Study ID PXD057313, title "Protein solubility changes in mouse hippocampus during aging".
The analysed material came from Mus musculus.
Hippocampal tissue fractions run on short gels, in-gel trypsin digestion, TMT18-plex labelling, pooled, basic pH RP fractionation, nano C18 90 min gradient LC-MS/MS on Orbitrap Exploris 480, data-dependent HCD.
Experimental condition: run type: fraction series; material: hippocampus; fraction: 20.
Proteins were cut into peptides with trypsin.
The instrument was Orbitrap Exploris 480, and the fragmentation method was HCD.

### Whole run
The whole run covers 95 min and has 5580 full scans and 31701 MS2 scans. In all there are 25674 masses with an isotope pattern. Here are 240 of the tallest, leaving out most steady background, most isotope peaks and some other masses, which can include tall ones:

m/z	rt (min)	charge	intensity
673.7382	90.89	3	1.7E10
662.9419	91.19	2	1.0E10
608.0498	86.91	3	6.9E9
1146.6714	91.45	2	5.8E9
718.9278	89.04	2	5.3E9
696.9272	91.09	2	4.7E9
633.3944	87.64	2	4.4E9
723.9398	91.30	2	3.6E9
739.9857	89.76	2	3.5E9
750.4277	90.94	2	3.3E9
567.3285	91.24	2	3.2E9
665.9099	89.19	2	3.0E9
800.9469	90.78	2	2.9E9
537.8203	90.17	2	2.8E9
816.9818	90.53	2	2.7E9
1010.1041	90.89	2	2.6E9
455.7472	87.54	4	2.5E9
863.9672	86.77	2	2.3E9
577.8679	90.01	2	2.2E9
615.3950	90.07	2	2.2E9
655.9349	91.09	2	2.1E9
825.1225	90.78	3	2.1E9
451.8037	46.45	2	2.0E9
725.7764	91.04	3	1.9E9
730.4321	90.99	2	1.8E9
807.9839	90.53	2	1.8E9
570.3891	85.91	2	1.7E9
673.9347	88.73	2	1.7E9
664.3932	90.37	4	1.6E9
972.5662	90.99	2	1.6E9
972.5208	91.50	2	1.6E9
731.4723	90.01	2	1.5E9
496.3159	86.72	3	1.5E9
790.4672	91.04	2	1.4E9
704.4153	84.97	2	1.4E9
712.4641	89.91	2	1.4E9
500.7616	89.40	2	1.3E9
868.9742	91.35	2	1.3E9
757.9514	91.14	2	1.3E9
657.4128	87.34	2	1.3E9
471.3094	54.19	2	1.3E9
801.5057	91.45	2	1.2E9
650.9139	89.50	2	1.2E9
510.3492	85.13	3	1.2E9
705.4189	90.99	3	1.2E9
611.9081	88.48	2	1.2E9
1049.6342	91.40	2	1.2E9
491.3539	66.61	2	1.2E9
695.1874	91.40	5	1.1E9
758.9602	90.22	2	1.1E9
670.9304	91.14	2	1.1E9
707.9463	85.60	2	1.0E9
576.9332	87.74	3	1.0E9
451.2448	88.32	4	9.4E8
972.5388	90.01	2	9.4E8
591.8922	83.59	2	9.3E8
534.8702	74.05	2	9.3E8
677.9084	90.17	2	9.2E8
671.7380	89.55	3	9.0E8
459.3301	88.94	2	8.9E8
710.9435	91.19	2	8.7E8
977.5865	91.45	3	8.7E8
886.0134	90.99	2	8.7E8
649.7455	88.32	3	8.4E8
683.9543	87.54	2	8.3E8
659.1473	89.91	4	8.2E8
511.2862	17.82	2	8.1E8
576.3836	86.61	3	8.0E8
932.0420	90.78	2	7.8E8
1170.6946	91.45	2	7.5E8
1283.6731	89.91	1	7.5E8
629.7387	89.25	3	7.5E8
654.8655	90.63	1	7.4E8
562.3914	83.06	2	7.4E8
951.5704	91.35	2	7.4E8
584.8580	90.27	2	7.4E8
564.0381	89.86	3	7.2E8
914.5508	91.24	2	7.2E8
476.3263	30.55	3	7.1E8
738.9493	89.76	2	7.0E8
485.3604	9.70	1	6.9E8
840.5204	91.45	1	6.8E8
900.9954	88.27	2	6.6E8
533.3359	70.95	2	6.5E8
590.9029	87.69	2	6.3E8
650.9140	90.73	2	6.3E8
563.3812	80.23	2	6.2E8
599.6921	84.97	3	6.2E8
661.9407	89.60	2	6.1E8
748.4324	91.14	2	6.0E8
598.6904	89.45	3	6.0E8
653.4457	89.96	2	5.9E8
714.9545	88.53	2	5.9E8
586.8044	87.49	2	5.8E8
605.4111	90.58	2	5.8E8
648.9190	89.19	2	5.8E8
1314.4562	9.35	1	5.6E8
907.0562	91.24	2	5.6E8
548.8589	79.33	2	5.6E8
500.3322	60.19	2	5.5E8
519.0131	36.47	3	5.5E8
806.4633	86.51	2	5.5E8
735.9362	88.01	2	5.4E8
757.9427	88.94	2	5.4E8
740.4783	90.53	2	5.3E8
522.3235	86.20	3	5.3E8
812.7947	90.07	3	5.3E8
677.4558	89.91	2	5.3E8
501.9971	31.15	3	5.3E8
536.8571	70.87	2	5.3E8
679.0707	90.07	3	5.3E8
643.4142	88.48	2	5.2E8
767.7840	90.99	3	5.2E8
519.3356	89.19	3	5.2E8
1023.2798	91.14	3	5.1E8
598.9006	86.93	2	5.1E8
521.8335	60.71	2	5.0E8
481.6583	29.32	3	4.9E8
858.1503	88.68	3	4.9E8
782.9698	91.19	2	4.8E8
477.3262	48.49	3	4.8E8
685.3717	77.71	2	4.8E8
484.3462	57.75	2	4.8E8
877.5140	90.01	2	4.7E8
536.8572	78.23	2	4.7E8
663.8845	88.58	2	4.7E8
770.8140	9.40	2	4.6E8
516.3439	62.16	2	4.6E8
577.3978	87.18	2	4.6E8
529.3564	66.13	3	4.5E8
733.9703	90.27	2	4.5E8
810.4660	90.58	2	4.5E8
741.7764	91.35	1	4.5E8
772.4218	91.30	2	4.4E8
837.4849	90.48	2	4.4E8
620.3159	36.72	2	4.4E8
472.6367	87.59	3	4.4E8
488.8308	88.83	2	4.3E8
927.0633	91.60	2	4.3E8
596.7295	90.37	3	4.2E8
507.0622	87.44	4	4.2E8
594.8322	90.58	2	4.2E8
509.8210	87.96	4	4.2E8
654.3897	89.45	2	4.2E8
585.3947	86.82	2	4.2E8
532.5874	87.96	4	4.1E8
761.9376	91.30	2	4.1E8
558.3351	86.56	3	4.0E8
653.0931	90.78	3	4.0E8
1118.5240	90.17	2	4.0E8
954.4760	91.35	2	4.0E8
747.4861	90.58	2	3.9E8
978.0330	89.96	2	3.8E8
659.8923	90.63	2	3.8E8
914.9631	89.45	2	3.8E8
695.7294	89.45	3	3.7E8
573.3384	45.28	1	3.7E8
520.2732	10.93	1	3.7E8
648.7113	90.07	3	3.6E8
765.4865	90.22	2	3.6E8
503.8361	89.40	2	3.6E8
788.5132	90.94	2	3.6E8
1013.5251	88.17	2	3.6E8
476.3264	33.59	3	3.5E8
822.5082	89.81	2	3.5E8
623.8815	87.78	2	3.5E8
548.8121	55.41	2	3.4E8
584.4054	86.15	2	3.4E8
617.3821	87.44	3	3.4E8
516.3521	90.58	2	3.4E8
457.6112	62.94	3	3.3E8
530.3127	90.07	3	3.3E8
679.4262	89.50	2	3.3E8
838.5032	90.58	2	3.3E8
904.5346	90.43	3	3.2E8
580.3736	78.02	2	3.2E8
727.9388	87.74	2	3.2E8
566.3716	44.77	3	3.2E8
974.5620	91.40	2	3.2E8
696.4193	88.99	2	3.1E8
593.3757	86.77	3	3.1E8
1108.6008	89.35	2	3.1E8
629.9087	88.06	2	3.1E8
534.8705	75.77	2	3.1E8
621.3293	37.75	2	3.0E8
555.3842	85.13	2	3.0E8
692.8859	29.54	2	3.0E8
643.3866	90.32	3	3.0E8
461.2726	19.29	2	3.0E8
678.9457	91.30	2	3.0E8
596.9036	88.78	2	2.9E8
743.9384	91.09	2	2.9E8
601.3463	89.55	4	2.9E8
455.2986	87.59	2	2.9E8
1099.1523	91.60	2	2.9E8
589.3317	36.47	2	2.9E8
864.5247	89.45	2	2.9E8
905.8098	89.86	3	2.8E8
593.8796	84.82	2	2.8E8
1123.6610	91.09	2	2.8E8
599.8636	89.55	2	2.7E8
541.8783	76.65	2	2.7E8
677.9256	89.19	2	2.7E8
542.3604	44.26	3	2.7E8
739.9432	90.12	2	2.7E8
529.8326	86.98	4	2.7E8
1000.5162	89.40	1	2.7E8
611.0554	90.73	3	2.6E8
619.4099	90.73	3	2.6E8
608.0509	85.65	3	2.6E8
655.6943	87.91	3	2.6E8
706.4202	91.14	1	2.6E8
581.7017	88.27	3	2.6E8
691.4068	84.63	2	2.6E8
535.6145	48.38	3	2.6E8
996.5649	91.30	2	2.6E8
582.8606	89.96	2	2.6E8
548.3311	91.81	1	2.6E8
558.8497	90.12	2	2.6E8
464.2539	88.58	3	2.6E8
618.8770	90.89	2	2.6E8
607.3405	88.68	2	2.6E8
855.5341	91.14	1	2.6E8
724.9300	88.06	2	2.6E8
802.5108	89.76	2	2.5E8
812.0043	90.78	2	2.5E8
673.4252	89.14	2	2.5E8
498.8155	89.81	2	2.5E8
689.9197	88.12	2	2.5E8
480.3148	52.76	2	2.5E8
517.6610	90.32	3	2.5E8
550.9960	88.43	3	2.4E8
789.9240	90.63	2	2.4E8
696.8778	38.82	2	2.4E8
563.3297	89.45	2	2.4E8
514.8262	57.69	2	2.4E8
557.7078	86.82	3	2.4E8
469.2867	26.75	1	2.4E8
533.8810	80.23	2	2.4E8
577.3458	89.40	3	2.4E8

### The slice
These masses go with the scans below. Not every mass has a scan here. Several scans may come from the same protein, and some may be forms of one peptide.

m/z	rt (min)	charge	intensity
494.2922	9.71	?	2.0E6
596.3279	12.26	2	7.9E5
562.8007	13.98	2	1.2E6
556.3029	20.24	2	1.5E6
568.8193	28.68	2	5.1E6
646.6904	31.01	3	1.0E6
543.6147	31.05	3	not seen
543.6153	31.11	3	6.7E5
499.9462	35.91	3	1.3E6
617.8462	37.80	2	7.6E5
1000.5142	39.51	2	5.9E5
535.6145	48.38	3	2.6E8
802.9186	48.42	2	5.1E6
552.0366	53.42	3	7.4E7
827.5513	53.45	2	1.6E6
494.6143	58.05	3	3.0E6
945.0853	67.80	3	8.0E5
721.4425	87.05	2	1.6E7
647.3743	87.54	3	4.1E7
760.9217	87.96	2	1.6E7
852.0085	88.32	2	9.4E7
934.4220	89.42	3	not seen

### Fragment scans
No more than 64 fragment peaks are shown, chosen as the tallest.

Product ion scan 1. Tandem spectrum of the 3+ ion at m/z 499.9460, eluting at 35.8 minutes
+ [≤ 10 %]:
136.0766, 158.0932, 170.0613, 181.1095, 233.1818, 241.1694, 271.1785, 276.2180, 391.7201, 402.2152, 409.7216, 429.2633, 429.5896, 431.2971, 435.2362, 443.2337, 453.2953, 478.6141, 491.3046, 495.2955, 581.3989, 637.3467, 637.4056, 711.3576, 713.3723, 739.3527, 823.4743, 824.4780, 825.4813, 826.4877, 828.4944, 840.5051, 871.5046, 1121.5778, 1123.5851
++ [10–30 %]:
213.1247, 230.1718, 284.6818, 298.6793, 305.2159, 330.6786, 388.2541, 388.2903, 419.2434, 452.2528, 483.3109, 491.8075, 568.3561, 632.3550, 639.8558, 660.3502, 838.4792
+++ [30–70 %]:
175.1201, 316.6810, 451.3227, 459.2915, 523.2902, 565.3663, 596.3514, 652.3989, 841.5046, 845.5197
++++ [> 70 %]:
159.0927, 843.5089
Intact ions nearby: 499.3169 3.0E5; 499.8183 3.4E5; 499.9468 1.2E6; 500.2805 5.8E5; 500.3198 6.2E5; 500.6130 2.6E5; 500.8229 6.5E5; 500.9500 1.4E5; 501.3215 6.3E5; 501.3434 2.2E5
Interpretation: (tmtpro)-M(ox)AHWSNK(tmtpro) [almost certain]
Peak identities: imm W = 159.0927 | tag ion = 305.2159 | b3++ = 330.6786 | y1+ = 451.3227 | b1+ = 452.2528 | b2-CH4SO+ = 459.2915 | prec-CH4SO+++ = 478.6141 | a2+ = 495.2955 | b2+ = 523.2902 | y2+ = 565.3663 | b3-CH4SO+ = 596.3514 | a3+ = 632.3550 | y3+ = 652.3989 | b3+ = 660.3502 | y4+ = 838.4792

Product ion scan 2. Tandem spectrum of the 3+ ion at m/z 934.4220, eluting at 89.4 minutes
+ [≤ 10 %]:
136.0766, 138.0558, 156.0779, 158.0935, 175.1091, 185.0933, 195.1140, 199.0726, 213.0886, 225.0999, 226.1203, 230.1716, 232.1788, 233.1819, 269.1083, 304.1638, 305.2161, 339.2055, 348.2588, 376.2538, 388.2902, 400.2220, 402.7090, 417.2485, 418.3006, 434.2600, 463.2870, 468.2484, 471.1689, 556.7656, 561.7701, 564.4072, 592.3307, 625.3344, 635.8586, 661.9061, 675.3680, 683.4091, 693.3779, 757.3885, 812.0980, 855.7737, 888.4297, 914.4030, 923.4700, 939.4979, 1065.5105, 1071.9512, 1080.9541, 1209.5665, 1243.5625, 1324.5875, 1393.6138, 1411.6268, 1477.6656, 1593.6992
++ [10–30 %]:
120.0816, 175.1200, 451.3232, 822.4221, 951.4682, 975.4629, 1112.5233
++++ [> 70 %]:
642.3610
Interpretation: (tmtpro)-ASETEENGSDSFMHSMDPQLER [almost certain]
Peak identities: imm F = 120.0816 | y1-NH3+ = 158.0935 | y1+ = 175.1200 | int. DP-CO = 185.0933 | int. DP = 213.0886 | int. HS = 225.0999 | int. PQ = 226.1203 | int. MH = 269.1083 | y2+ = 304.1638 | tag ion = 305.2161 | int. PQL = 339.2055 | a1+ = 348.2588 | b1+ = 376.2538 | y3-NH3+ = 400.2220 | y3+ = 417.2485 | b2+ = 463.2870 | int. PQLE = 468.2484 | int. HSMD = 471.1689 | y9++ = 556.7656 | b3+ = 592.3307 | y5-NH3+ = 625.3344 | y5+ = 642.3610 | b4-H2O+ = 675.3680 | b4+ = 693.3779 | y6+ = 757.3885 | b5+ = 822.4221 | y7+ = 888.4297 | a6+ = 923.4700 | b6+ = 951.4682 | y8+ = 975.4629 | b7+ = 1065.5105 | y9+ = 1112.5233 | b9+ = 1209.5665 | y10+ = 1243.5625 | b10+ = 1324.5875 | b11-H2O+ = 1393.6138 | b11+ = 1411.6268 | y12+ = 1477.6656

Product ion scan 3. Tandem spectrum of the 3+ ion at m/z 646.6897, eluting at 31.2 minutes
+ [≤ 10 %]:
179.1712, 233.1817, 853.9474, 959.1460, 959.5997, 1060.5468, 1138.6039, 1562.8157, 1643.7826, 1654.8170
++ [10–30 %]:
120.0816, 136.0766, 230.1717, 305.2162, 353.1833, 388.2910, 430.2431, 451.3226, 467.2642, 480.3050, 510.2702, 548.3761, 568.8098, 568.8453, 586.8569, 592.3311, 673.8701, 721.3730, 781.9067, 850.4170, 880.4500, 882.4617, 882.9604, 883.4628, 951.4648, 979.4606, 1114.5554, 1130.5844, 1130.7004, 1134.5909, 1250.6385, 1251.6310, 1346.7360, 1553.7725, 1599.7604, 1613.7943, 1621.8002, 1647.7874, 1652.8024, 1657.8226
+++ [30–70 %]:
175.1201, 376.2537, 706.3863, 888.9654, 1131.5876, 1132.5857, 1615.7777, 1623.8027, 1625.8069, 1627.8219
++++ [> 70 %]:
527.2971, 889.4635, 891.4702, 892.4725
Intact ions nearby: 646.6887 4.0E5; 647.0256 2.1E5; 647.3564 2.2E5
Interpretation: (tmtpro)-ASEEEEK(tmtpro)PPASR [almost certain]
Peak identities: y1+ = 175.1201 | tag ion = 305.2162 | int. PPAS = 353.1833 | b1+ = 376.2537 | y4+ = 430.2431 | y6++ = 480.3050 | y5-NH3+ = 510.2702 | y5+ = 527.2971 | b3+ = 592.3311 | y9++ = 673.8701 | b7++ = 706.3863 | b4+ = 721.3730 | y11++ = 781.9067 | b5+ = 850.4170 | a6+ = 951.4648 | y6+ = 959.5997 | b6+ = 979.4606 | y9+ = 1346.7360 | y11+ = 1562.8157

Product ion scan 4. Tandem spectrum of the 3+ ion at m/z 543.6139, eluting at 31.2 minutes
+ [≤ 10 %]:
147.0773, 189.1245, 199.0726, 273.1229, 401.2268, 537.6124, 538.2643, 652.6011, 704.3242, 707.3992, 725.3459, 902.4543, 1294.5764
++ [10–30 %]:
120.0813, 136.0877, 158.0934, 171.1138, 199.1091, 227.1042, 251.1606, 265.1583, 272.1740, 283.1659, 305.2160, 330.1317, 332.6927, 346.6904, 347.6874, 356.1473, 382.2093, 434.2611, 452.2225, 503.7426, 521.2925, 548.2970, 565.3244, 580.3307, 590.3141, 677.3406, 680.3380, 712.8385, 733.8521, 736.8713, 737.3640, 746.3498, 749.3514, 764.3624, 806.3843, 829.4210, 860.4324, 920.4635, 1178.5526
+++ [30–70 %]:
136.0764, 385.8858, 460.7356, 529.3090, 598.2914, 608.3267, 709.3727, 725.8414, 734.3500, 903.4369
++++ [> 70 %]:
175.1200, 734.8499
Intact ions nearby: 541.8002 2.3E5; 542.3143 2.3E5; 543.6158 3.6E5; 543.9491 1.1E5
Interpretation: (tmtpro)-ESSTPEEFSRR [almost certain]
Peak identities: imm F = 120.0813 | y1-NH3+ = 158.0934 | int. TP-CO = 171.1138 | y1+ = 175.1200 | int. TP = 199.1091 | int. PE = 227.1042 | y4++ = 283.1659 | tag ion = 305.2160 | y5++ = 347.6874 | int. PEE = 356.1473 | y3-NH3+ = 401.2268 | b1+ = 434.2611 | y7-NH3++ = 452.2225 | y7++ = 460.7356 | b2+ = 521.2925 | prec-H2O+++ = 537.6124 | y4-NH3+ = 548.2970 | y4+ = 565.3244 | a3+ = 580.3307 | b3-H2O+ = 590.3141 | y10++ = 598.2914 | b3+ = 608.3267 | y5-NH3+ = 677.3406 | b4+ = 709.3727 | int. PEEFSR = 746.3498 | y6-NH3+ = 806.3843 | y7-H2O+ = 902.4543 | y7-NH3+ = 903.4369 | y7+ = 920.4635 | y10-NH3+ = 1178.5526

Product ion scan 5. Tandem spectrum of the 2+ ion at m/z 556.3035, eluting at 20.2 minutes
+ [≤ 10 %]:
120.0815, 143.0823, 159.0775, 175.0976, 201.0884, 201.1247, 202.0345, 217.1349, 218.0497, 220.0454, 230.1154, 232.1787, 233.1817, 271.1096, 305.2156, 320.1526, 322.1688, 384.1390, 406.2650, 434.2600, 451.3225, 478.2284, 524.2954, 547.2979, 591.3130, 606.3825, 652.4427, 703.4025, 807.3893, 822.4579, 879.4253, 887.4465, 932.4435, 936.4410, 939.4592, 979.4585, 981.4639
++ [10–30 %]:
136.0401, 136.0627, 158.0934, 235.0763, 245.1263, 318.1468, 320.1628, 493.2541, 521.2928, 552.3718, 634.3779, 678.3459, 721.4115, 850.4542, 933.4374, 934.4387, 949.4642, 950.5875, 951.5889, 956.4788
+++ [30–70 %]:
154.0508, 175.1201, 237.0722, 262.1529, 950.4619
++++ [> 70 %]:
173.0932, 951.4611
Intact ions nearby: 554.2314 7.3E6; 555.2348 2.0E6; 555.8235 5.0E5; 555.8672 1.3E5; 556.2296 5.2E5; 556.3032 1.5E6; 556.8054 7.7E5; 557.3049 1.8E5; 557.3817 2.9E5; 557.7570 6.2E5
Interpretation: (tmtpro)-ESLSESR [almost certain]
Peak identities: y1-NH3+ = 158.0934 | y1+ = 175.1201 | y2-NH3+ = 245.1263 | y2+ = 262.1529 | tag ion = 305.2156 | a1+ = 406.2650 | b1+ = 434.2600 | y4+ = 478.2284 | b2+ = 521.2928 | prec-H2O++ = 547.2979 | y5+ = 591.3130 | a3+ = 606.3825 | b3+ = 634.3779 | y6+ = 678.3459 | b4-H2O+ = 703.4025 | b4+ = 721.4115 | a5+ = 822.4579 | b5+ = 850.4542

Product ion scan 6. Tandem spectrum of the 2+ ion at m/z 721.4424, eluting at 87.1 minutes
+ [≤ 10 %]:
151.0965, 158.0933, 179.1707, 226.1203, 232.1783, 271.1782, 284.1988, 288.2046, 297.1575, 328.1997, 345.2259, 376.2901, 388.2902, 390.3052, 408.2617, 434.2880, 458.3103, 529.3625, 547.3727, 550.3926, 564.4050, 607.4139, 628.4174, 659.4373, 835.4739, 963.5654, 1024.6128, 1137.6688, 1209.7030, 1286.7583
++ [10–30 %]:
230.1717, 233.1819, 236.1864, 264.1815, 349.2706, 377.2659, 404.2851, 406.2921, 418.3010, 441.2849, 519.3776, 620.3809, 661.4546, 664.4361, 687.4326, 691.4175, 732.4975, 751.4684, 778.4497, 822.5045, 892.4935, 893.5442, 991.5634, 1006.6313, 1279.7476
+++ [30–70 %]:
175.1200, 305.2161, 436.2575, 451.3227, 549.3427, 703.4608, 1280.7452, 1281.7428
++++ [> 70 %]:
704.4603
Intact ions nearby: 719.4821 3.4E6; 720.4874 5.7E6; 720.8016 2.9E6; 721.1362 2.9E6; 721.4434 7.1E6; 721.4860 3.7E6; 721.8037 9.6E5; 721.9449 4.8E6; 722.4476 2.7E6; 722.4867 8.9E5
Interpretation: (tmtpro)-MLAASGGVK(tmtpro) [almost certain]
Peak identities: tag ion = 305.2161 | a1+ = 408.2617 | b1+ = 436.2575 | y1+ = 451.3227 | b2+ = 549.3427 | y2+ = 550.3926 | y3+ = 607.4139 | b3+ = 620.3809 | y4+ = 664.4361 | b4+ = 691.4175 | y5+ = 751.4684 | b5+ = 778.4497 | y6+ = 822.5045 | b6+ = 835.4739 | b7+ = 892.4935 | y7+ = 893.5442 | a8+ = 963.5654 | b8+ = 991.5634 | y8+ = 1006.6313

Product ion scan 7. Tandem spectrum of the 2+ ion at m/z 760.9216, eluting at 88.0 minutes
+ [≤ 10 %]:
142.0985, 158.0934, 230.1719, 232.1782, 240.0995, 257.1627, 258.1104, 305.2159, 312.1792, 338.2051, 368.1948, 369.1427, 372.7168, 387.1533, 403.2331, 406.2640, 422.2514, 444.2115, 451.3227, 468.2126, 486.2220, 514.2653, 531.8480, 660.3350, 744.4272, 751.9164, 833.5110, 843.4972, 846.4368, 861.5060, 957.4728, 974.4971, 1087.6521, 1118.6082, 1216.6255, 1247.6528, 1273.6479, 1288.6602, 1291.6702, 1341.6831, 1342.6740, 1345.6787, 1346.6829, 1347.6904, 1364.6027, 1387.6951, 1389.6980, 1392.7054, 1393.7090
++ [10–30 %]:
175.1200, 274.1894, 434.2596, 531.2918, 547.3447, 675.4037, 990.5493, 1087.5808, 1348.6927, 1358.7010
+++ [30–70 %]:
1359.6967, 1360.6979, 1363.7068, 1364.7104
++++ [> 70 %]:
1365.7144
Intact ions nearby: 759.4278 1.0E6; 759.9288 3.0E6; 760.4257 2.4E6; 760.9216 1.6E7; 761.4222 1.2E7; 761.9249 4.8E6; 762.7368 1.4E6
Interpretation: (tmtpro)-ELQSVEQEVR [almost certain]
Peak identities: y1-NH3+ = 158.0934 | y1+ = 175.1200 | y2-NH3+ = 257.1627 | y2+ = 274.1894 | tag ion = 305.2159 | int. EQE-H2O = 369.1427 | int. EQE = 387.1533 | y3+ = 403.2331 | a1+ = 406.2640 | b1+ = 434.2596 | int. QSVE = 444.2115 | int. VEQE = 486.2220 | y4-NH3+ = 514.2653 | y4+ = 531.2918 | b2+ = 547.3447 | y5+ = 660.3350 | b3+ = 675.4037 | b4-H2O+ = 744.4272 | prec-H2O++ = 751.9164 | a5+ = 833.5110 | b5-H2O+ = 843.4972 | y7+ = 846.4368 | b5+ = 861.5060 | y8-NH3+ = 957.4728 | y8+ = 974.4971 | b6+ = 990.5493 | y9+ = 1087.5808 | b7+ = 1118.6082 | b8+ = 1247.6528

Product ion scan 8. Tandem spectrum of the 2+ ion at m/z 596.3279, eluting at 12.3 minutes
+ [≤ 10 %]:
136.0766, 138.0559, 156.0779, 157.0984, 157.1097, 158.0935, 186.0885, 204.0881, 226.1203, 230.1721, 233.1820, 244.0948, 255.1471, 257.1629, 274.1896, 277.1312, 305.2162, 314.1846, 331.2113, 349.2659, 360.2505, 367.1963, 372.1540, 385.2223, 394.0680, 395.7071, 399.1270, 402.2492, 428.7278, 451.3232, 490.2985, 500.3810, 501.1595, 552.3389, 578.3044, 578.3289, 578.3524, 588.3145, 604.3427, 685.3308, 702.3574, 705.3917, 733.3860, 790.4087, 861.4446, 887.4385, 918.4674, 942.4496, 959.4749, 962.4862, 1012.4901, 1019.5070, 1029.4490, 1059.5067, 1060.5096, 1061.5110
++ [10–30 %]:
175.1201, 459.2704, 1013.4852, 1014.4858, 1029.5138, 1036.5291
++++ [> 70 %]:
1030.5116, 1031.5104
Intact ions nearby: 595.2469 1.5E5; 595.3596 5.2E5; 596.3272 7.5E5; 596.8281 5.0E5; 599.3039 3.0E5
Interpretation: (tmtpro)-GQNEGAGVR [almost certain]
Peak identities: y1-H2O+ = 157.1097 | y1-NH3+ = 158.0935 | y1+ = 175.1201 | int. GAG = 186.0885 | y2-NH3+ = 257.1629 | y2+ = 274.1896 | tag ion = 305.2162 | y3-NH3+ = 314.1846 | y3+ = 331.2113 | int. QNE = 372.1540 | y4-NH3+ = 385.2223 | y4+ = 402.2492 | y5+ = 459.2704 | b2+ = 490.2985 | y6+ = 588.3145 | b3+ = 604.3427 | y7-NH3+ = 685.3308 | y7+ = 702.3574 | a4+ = 705.3917 | b4+ = 733.3860 | b5+ = 790.4087 | b6+ = 861.4446 | b7+ = 918.4674

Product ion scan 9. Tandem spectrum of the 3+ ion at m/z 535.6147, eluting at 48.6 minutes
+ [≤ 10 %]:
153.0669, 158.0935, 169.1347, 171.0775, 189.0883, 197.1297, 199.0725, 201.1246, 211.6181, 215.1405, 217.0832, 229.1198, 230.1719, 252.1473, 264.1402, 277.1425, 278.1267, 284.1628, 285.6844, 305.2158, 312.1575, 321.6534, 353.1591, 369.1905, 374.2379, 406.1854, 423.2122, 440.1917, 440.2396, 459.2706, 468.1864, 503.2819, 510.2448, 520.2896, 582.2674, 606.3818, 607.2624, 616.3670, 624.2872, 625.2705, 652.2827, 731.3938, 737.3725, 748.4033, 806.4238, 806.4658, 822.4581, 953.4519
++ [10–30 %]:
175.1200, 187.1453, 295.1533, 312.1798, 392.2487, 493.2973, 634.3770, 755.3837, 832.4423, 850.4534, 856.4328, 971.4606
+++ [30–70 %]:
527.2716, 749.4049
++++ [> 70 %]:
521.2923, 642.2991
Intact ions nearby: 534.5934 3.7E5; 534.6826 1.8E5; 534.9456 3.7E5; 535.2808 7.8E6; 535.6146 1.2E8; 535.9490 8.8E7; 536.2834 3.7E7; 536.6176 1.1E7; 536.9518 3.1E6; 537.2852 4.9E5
Interpretation: (tmtpro)-SELDTIDSQHR [almost certain]
Peak identities: y1-NH3+ = 158.0935 | y1+ = 175.1200 | int. TI-CO = 187.1453 | int. DT-CO = 189.0883 | int. TI-H2O = 197.1297 | int. DT-H2O = 199.0725 | int. LD-CO = 201.1246 | int. TI = 215.1405 | int. DT = 217.0832 | int. LD = 229.1198 | y4++ = 264.1402 | y2-NH3+ = 295.1533 | tag ion = 305.2158 | y2+ = 312.1798 | y5++ = 321.6534 | int. SQH = 353.1591 | y6-H2O++ = 369.1905 | b1+ = 392.2487 | y3-NH3+ = 423.2122 | y3+ = 440.2396 | int. DSQH = 468.1864 | a2+ = 493.2973 | b2-H2O+ = 503.2819 | y4-NH3+ = 510.2448 | b2+ = 521.2923 | y4+ = 527.2716 | a3+ = 606.3818 | b3-H2O+ = 616.3670 | y5-H2O+ = 624.2872 | y5-NH3+ = 625.2705 | b3+ = 634.3770 | y5+ = 642.2991 | b4-H2O+ = 731.3938 | y6-H2O+ = 737.3725 | b4+ = 749.4049 | y6+ = 755.3837 | a5+ = 822.4581 | b5-H2O+ = 832.4423 | b5+ = 850.4534 | y7+ = 856.4328 | y8-H2O+ = 953.4519 | y8+ = 971.4606

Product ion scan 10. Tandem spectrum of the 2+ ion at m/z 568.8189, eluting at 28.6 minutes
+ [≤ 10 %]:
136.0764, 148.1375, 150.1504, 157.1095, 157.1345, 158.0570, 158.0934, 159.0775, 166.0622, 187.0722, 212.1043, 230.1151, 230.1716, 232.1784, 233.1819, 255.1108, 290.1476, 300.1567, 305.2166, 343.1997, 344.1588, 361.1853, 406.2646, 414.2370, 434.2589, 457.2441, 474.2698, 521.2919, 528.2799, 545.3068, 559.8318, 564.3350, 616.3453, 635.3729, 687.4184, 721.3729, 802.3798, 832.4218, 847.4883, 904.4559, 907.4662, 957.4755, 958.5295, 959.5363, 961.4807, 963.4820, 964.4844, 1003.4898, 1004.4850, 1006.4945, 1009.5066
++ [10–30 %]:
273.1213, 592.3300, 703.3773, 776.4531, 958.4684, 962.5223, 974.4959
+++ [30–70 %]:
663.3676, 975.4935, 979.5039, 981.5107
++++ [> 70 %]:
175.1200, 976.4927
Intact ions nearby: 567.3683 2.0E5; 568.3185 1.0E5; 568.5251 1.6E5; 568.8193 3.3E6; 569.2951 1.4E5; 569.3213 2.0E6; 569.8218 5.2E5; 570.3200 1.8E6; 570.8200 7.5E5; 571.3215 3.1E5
Interpretation: (tmtpro)-ESAALADR [almost certain]
Peak identities: y1-H2O+ = 157.1095 | y1-NH3+ = 158.0934 | int. SA = 159.0775 | y1+ = 175.1200 | int. AD = 187.0722 | int. SAA-H2O = 212.1043 | int. SAA = 230.1151 | y2-NH3+ = 273.1213 | y2+ = 290.1476 | int. LAD = 300.1567 | tag ion = 305.2166 | int. SAAL = 343.1997 | y3-NH3+ = 344.1588 | y3+ = 361.1853 | a1+ = 406.2646 | b1+ = 434.2589 | y4-NH3+ = 457.2441 | y4+ = 474.2698 | b2+ = 521.2919 | y5-NH3+ = 528.2799 | y5+ = 545.3068 | a3+ = 564.3350 | b3+ = 592.3300 | y6+ = 616.3453 | a4+ = 635.3729 | b4+ = 663.3676 | y7+ = 703.3773 | b5+ = 776.4531 | b6+ = 847.4883 | b7+ = 962.5223

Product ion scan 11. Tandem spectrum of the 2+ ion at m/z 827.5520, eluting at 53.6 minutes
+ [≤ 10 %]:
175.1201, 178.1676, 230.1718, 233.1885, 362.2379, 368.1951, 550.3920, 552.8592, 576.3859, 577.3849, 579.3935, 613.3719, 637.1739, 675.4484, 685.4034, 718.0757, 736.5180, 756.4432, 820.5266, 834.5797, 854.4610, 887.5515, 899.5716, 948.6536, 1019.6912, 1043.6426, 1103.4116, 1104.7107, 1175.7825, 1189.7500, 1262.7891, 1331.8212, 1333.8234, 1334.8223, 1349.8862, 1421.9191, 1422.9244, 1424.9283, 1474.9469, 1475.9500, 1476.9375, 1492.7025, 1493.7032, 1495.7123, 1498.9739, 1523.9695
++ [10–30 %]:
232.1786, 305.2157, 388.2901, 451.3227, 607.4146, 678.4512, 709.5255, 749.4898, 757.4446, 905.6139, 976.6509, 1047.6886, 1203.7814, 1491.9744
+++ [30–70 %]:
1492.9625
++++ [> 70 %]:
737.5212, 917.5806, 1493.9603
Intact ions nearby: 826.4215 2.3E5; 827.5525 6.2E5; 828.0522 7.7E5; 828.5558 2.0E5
Interpretation: (tmtpro)-K(tmtpro)PAAAGVK(tmtpro) [almost certain]
Peak identities: tag ion = 305.2157 | int. PAAAG = 368.1951 | y1+ = 451.3227 | y2+ = 550.3920 | b6++ = 552.8592 | y3+ = 607.4146 | y4+ = 678.4512 | a1+ = 709.5255 | b1+ = 737.5212 | y5+ = 749.4898 | y6+ = 820.5266 | b2+ = 834.5797 | b3+ = 905.6139 | y7+ = 917.5806 | a4+ = 948.6536 | b4+ = 976.6509 | a5+ = 1019.6912 | b5+ = 1047.6886 | b6+ = 1104.7107 | a7+ = 1175.7825 | b7+ = 1203.7814

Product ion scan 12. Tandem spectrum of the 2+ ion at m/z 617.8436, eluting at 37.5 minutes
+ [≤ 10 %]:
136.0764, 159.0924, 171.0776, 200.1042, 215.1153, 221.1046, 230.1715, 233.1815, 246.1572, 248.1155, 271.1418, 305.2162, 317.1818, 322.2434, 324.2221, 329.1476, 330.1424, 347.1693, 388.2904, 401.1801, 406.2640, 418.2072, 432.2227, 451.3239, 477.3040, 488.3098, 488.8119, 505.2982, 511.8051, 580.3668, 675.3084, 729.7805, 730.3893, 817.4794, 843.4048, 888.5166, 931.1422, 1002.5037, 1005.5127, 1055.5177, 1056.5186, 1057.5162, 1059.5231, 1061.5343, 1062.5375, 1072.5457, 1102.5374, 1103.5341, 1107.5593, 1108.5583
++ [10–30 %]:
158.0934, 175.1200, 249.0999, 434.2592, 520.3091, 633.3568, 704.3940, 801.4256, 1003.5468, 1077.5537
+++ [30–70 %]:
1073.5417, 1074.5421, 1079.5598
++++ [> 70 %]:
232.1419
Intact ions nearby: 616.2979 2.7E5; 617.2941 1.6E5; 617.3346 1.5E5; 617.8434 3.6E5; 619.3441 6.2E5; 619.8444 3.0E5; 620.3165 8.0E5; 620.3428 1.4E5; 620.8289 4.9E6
Interpretation: (tmtpro)-EAQALADGR [almost certain]
Peak identities: y1-NH3+ = 158.0934 | y1+ = 175.1200 | int. AQ = 200.1042 | y2-NH3+ = 215.1153 | y2+ = 232.1419 | int. AQA = 271.1418 | tag ion = 305.2162 | y3-NH3+ = 330.1424 | y3+ = 347.1693 | y4-NH3+ = 401.1801 | a1+ = 406.2640 | y4+ = 418.2072 | b1+ = 434.2592 | a2+ = 477.3040 | b2+ = 505.2982 | b3+ = 633.3568 | b4+ = 704.3940 | y7+ = 730.3893 | y8+ = 801.4256 | b5+ = 817.4794 | b6+ = 888.5166 | b7+ = 1003.5468

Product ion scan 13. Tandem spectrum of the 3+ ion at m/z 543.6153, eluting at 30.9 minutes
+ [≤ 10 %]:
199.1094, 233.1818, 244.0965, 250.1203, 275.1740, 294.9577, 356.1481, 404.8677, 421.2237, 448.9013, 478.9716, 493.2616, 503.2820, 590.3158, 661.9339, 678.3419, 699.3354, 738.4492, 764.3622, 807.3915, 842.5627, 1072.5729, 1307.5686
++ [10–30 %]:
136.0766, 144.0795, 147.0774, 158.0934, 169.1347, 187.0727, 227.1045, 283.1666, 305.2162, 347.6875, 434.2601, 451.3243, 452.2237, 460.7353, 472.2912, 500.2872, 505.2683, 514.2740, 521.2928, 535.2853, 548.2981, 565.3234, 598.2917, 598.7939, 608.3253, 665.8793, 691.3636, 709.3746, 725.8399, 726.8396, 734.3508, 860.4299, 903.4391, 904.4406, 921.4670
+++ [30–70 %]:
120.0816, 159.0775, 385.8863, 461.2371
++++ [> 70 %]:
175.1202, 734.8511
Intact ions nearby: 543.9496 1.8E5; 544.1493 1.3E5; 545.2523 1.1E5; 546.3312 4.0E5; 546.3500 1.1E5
Same precursor as scan 4 and at about the same time. The peaks in common include scan 4's b3+, b4+, y1+, y4+, y4++, y5++, y7++ and y10++.
Interpretation: (tmtpro)-ESSTPEEFSRR [almost certain]
Peak identities: imm F = 120.0816 | y1-NH3+ = 158.0934 | y1+ = 175.1202 | y4++ = 283.1666 | tag ion = 305.2162 | y5++ = 347.6875 | int. PEE = 356.1481 | b1+ = 434.2601 | y7-NH3++ = 452.2237 | y7++ = 460.7353 | y7++ isotope = 461.2371 | b2-H2O+ = 503.2820 | b2+ = 521.2928 | y4-NH3+ = 548.2981 | y4+ = 565.3234 | b3-H2O+ = 590.3158 | y10++ = 598.2917 | b3+ = 608.3253 | b4-H2O+ = 691.3636 | b4+ = 709.3746 | y7-NH3+ = 903.4391

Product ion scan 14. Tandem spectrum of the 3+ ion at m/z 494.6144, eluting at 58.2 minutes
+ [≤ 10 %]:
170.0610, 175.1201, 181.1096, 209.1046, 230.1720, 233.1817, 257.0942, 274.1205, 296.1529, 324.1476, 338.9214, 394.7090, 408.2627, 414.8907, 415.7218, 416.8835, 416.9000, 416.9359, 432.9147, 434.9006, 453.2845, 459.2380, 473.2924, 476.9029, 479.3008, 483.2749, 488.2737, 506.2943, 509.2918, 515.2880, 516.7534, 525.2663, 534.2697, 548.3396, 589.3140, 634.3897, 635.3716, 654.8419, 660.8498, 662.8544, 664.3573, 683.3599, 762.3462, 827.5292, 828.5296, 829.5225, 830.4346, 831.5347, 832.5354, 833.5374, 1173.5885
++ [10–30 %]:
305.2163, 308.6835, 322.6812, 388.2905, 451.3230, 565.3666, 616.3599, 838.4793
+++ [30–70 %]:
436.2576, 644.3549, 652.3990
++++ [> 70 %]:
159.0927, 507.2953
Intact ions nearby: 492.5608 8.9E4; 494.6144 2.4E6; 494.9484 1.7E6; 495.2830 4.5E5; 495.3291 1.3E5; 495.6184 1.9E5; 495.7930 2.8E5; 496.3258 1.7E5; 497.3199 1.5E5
Against scan 1, the neutral mass is about 15.99 Da lighter. The peaks in common include that scan's y1+, y2+, y3+ and y4+. Moved by the same mass, divided by the ion's charge: scan 1's b1+ to 436.2576, b2+ to 507.2953, b3+ to 644.3549, b3++ to 322.6812.
Interpretation: (tmtpro)-MAHWSNK(tmtpro) [almost certain]
Peak identities: imm W = 159.0927 | int. AH-CO = 181.1096 | int. AH = 209.1046 | int. WS = 274.1205 | int. HW-CO = 296.1529 | tag ion = 305.2163 | b3++ = 322.6812 | int. HW = 324.1476 | a1+ = 408.2627 | b4++ = 415.7218 | b1+ = 436.2576 | y1+ = 451.3230 | b5++ = 459.2380 | a2+ = 479.3008 | y5++ = 488.2737 | b2+ = 507.2953 | y2-NH3+ = 548.3396 | y2+ = 565.3666 | a3+ = 616.3599 | y3-H2O+ = 634.3897 | y3-NH3+ = 635.3716 | b3+ = 644.3549 | y3+ = 652.3990 | b4+ = 830.4346 | y4+ = 838.4793

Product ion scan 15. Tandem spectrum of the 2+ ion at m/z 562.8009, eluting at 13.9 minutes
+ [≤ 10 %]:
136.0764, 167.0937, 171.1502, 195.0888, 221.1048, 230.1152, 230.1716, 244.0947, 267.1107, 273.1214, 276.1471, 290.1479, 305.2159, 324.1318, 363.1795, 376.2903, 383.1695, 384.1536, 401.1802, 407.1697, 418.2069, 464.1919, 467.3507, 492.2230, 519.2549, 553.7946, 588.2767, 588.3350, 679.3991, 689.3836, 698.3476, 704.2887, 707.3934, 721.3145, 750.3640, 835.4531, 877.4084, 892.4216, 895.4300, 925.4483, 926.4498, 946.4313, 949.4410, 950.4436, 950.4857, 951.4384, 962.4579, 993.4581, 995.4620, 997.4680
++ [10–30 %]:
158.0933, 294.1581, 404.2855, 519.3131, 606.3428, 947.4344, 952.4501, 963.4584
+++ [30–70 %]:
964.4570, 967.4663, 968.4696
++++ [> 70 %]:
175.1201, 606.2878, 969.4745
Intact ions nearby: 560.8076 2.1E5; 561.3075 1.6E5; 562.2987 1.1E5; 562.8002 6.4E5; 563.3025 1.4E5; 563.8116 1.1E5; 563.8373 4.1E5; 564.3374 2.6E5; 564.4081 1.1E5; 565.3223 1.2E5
Interpretation: (tmtpro)-VDSTQDR [almost certain]
Peak identities: y1-NH3+ = 158.0933 | y1+ = 175.1201 | int. TQ = 230.1152 | int. QD = 244.0947 | y2-NH3+ = 273.1214 | y2+ = 290.1479 | tag ion = 305.2159 | a1+ = 376.2903 | y3-NH3+ = 401.1802 | b1+ = 404.2855 | y3+ = 418.2069 | y4+ = 519.2549 | b2+ = 519.3131 | prec-H2O++ = 553.7946 | y5-H2O+ = 588.2767 | b3-H2O+ = 588.3350 | y5+ = 606.2878 | b3+ = 606.3428 | a4+ = 679.3991 | b4-H2O+ = 689.3836 | y6-NH3+ = 704.2887 | b4+ = 707.3934 | y6+ = 721.3145 | b5+ = 835.4531 | b6+ = 950.4857

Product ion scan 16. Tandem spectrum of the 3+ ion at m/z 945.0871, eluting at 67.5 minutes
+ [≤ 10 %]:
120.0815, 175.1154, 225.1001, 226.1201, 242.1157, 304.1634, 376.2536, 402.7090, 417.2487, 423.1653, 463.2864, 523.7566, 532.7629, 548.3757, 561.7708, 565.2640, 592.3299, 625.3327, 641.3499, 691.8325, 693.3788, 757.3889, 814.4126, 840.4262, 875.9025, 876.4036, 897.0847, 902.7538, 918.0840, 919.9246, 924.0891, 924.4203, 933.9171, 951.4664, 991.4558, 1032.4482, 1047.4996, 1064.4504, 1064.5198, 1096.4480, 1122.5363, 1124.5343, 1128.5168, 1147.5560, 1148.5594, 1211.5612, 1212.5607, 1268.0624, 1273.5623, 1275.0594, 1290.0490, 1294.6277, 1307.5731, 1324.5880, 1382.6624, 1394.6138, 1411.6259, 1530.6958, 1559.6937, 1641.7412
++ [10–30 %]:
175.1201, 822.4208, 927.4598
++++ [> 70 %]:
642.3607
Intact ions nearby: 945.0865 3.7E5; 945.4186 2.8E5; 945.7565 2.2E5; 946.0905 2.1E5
Compared with scan 2, this peptide measures about 32.00 Da heavier. Recurring here: scan 2's b6+, b10+, b11+, y1+, y2+, y3+, y5+ and y6+.
Interpretation: (tmtpro)-ASETEENGSDSFM(ox)HSM(ox)DPQLER [almost certain]
Peak identities: imm F = 120.0815 | y1+ = 175.1201 | int. HS = 225.1001 | int. PQ = 226.1201 | y2+ = 304.1634 | b1+ = 376.2536 | y3+ = 417.2487 | b2+ = 463.2864 | b3+ = 592.3299 | y5-NH3+ = 625.3327 | y5+ = 642.3607 | b4+ = 693.3788 | y6+ = 757.3889 | b5+ = 822.4208 | y7-CH4SO+ = 840.4262 | y8-CH4SO+ = 927.4598 | b6+ = 951.4664 | y8+ = 991.4558 | b7-H2O+ = 1047.4996 | y9-CH4SO+ = 1064.5198 | b17++ = 1096.4480 | b8+ = 1122.5363 | y9+ = 1128.5168 | y10-CH4SO+ = 1211.5612 | y10-CH4SO+ isotope = 1212.5607 | b10-NH3+ = 1307.5731 | b10+ = 1324.5880 | b11+ = 1411.6259

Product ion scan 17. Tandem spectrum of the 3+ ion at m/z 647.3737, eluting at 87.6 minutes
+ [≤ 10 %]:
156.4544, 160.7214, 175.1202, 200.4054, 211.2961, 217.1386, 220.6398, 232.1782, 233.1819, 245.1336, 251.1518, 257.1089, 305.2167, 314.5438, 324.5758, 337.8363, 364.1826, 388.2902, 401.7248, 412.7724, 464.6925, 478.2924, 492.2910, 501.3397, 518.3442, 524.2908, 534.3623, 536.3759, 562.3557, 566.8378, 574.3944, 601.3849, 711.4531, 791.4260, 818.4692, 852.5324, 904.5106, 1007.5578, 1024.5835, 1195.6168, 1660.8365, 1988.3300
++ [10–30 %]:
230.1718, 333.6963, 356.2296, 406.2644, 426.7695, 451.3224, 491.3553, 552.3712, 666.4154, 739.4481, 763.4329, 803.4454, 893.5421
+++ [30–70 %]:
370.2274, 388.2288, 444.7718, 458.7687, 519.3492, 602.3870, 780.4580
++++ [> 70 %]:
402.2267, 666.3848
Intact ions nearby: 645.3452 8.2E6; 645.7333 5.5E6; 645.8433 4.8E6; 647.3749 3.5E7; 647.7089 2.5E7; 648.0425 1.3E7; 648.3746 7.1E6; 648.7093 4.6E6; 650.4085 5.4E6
Interpretation: (tmtpro)-TIM(ox)HLMINNTK(tmtpro) [almost certain]
Peak identities: int. LM-CO = 217.1386 | int. LM = 245.1336 | int. HL = 251.1518 | tag ion = 305.2167 | b4++ = 402.2267 | b1+ = 406.2644 | y1+ = 451.3224 | b5++ = 458.7687 | a2+ = 491.3553 | b2-H2O+ = 501.3397 | b2+ = 519.3492 | b6++ = 524.2908 | y2-H2O+ = 534.3623 | y2+ = 552.3712 | b3-CH4SO+ = 602.3870 | b3+ = 666.3848 | y3+ = 666.4154 | b4-CH4SO+ = 739.4481 | y4-NH3+ = 763.4329 | y4+ = 780.4580 | b4+ = 803.4454 | b5-CH4SO+ = 852.5324 | y5+ = 893.5421 | y6-NH3+ = 1007.5578 | y6+ = 1024.5835

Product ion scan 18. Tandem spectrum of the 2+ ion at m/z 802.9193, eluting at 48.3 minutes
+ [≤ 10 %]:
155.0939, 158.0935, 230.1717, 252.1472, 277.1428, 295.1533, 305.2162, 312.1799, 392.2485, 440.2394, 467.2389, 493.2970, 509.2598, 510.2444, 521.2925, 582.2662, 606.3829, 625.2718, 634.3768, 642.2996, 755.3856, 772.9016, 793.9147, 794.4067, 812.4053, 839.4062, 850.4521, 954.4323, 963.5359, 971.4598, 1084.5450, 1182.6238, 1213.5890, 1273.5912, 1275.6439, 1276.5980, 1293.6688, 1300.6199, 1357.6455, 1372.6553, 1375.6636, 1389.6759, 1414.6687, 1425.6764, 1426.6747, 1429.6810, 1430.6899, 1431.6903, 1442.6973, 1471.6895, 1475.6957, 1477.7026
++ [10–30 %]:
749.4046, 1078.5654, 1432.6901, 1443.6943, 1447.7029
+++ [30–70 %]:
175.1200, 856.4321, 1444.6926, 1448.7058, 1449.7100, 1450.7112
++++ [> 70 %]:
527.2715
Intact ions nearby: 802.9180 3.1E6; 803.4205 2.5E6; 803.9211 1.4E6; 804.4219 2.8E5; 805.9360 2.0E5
The same neutral mass as scan 9, at another charge and at about the same time. Shared peaks include that scan's y1+, y2+, y3+, y4+, y5+, y6+, y7+ and y8+.
Interpretation: (tmtpro)-SELDTIDSQHR [almost certain]
Peak identities: y1-NH3+ = 158.0935 | y1+ = 175.1200 | y2-NH3+ = 295.1533 | tag ion = 305.2162 | y2+ = 312.1799 | b1+ = 392.2485 | y3+ = 440.2394 | a2+ = 493.2970 | y4-H2O+ = 509.2598 | y4-NH3+ = 510.2444 | b2+ = 521.2925 | y4+ = 527.2715 | a3+ = 606.3829 | y5-NH3+ = 625.2718 | b3+ = 634.3768 | y5+ = 642.2996 | b4+ = 749.4046 | y6+ = 755.3856 | prec-H2O++ = 793.9147 | prec-NH3++ = 794.4067 | y7-NH3+ = 839.4062 | b5+ = 850.4521 | y7+ = 856.4321 | y8-NH3+ = 954.4323 | b6+ = 963.5359 | y8+ = 971.4598 | b7+ = 1078.5654 | y9+ = 1084.5450 | y10+ = 1213.5890 | b9-H2O+ = 1275.6439 | b9+ = 1293.6688

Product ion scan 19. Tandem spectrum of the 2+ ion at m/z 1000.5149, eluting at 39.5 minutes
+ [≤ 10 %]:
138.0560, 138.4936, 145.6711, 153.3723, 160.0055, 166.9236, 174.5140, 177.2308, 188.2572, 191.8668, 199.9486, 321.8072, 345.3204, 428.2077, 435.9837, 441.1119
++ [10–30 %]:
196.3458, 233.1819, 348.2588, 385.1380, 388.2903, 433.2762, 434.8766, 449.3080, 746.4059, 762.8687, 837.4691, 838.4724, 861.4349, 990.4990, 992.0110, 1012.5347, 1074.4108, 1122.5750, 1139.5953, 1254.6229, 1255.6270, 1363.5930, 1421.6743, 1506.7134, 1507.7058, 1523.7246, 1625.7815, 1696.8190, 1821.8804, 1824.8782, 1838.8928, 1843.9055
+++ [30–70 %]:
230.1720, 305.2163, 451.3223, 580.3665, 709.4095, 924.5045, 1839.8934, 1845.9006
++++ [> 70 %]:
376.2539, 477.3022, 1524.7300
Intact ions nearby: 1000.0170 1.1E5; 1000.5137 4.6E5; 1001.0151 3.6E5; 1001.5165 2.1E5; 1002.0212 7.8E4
Interpretation: (tmtpro)-ATPGDDQSSQEEK(tmtpro) [almost certain]
Peak identities: tag ion = 305.2163 | a1+ = 348.2588 | b1+ = 376.2539 | int. PGDD = 385.1380 | a2+ = 449.3080 | y1+ = 451.3223 | b2+ = 477.3022 | y2+ = 580.3665 | y3+ = 709.4095 | b5+ = 746.4059 | y4+ = 837.4691 | b6+ = 861.4349 | y5+ = 924.5045 | y7-NH3+ = 1122.5750 | y7+ = 1139.5953 | y8+ = 1254.6229 | y11+ = 1523.7246

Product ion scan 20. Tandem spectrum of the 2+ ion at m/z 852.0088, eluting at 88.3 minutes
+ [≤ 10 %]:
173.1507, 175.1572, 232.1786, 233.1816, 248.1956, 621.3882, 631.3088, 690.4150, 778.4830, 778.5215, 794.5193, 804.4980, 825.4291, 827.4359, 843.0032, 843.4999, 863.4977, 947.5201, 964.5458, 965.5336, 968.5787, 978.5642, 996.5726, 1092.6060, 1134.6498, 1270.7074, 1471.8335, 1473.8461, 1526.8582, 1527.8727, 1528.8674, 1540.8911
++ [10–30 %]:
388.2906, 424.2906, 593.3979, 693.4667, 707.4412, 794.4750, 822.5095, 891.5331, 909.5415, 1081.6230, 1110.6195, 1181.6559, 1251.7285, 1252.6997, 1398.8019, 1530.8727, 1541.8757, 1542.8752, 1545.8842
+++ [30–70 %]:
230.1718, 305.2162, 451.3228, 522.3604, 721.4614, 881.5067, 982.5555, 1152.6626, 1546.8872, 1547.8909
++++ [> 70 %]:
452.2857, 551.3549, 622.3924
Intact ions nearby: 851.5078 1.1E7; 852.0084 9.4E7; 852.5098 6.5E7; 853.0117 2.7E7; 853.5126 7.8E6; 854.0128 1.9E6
Interpretation: (tmtpro)-FVAVTSSNAAK(tmtpro) [almost certain]
Peak identities: tag ion = 305.2162 | a1+ = 424.2906 | y1+ = 451.3228 | b1+ = 452.2857 | y2+ = 522.3604 | b2+ = 551.3549 | y3+ = 593.3979 | b3+ = 622.3924 | y4-NH3+ = 690.4150 | a4+ = 693.4667 | y4+ = 707.4412 | b4+ = 721.4614 | y5+ = 794.4750 | a5+ = 794.5193 | b5-H2O+ = 804.4980 | b5+ = 822.5095 | prec-H2O++ = 843.0032 | prec-NH3++ = 843.4999 | y6-H2O+ = 863.4977 | y6+ = 881.5067 | b6-H2O+ = 891.5331 | b6+ = 909.5415 | y7-H2O+ = 964.5458 | y7-NH3+ = 965.5336 | a7+ = 968.5787 | b7-H2O+ = 978.5642 | y7+ = 982.5555 | b7+ = 996.5726 | y8+ = 1081.6230 | b8-H2O+ = 1092.6060 | b8+ = 1110.6195 | y9-H2O+ = 1134.6498 | y9+ = 1152.6626 | b9+ = 1181.6559 | y10+ = 1251.7285 | b10+ = 1252.6997

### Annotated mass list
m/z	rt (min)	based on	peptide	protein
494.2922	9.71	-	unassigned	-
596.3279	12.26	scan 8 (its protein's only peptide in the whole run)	(tmtpro)-GQNEGAGVR	Lmtk2 (rests on one peptide)
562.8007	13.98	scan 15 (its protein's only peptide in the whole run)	(tmtpro)-VDSTQDR	Rab26 (rests on one peptide)
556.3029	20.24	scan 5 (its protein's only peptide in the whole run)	(tmtpro)-ESLSESR	Kcnip2 (rests on one peptide)
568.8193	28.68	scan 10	(tmtpro)-ESAALADR	Evi5l
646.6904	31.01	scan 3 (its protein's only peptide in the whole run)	(tmtpro)-ASEEEEK(tmtpro)PPASR	Nacad (rests on one peptide)
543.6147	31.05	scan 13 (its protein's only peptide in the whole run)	(tmtpro)-ESSTPEEFSRR	Cit (rests on one peptide)
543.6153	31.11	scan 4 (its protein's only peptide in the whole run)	(tmtpro)-ESSTPEEFSRR	Cit (rests on one peptide)
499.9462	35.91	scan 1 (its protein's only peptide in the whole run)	(tmtpro)-M(ox)AHWSNK(tmtpro)	Gstm1 (rests on one peptide)
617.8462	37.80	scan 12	(tmtpro)-EAQALADGR	Evi5l
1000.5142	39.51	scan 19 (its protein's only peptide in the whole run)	(tmtpro)-ATPGDDQSSQEEK(tmtpro)	RIKEN cDNA 2900026A02 gene (A0A1B0GR85) (rests on one peptide)
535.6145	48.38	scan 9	(tmtpro)-SELDTIDSQHR	Slc1a2
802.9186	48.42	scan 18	(tmtpro)-SELDTIDSQHR	Slc1a2
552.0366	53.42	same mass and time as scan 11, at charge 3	(tmtpro)-K(tmtpro)PAAAGVK(tmtpro)	H1-5
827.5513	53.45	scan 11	(tmtpro)-K(tmtpro)PAAAGVK(tmtpro)	H1-5
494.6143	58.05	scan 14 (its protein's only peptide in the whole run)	(tmtpro)-MAHWSNK(tmtpro)	Gstm1 (rests on one peptide)
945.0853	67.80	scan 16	(tmtpro)-ASETEENGSDSFM(ox)HSM(ox)DPQLER	Dnm1
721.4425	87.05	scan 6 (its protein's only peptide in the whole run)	(tmtpro)-MLAASGGVK(tmtpro)	Tbk1 (rests on one peptide)
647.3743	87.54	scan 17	(tmtpro)-TIM(ox)HLMINNTK(tmtpro)	Dnm1 (or a close relative)
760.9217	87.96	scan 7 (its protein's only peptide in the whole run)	(tmtpro)-ELQSVEQEVR	Tbrg4 (rests on one peptide)
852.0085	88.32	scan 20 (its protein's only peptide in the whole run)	(tmtpro)-FVAVTSSNAAK(tmtpro)	Dpysl5 (rests on one peptide)
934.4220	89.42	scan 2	(tmtpro)-ASETEENGSDSFMHSMDPQLER	Dnm1

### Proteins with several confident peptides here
- Scans 2, 16 and 17: 2 peptides of Dynamin-1 (Dnm1, P39053). These scans cover residues 636-657 and 684-694 of its 867 residues. 1 of the peptides could also come from a close relative.
- Scans 10 and 12: 2 peptides of Ecotropic viral integration site 5 like (Evi5l, H3BKQ3). These scans cover residues 401-408 and 580-588 of its 808 residues.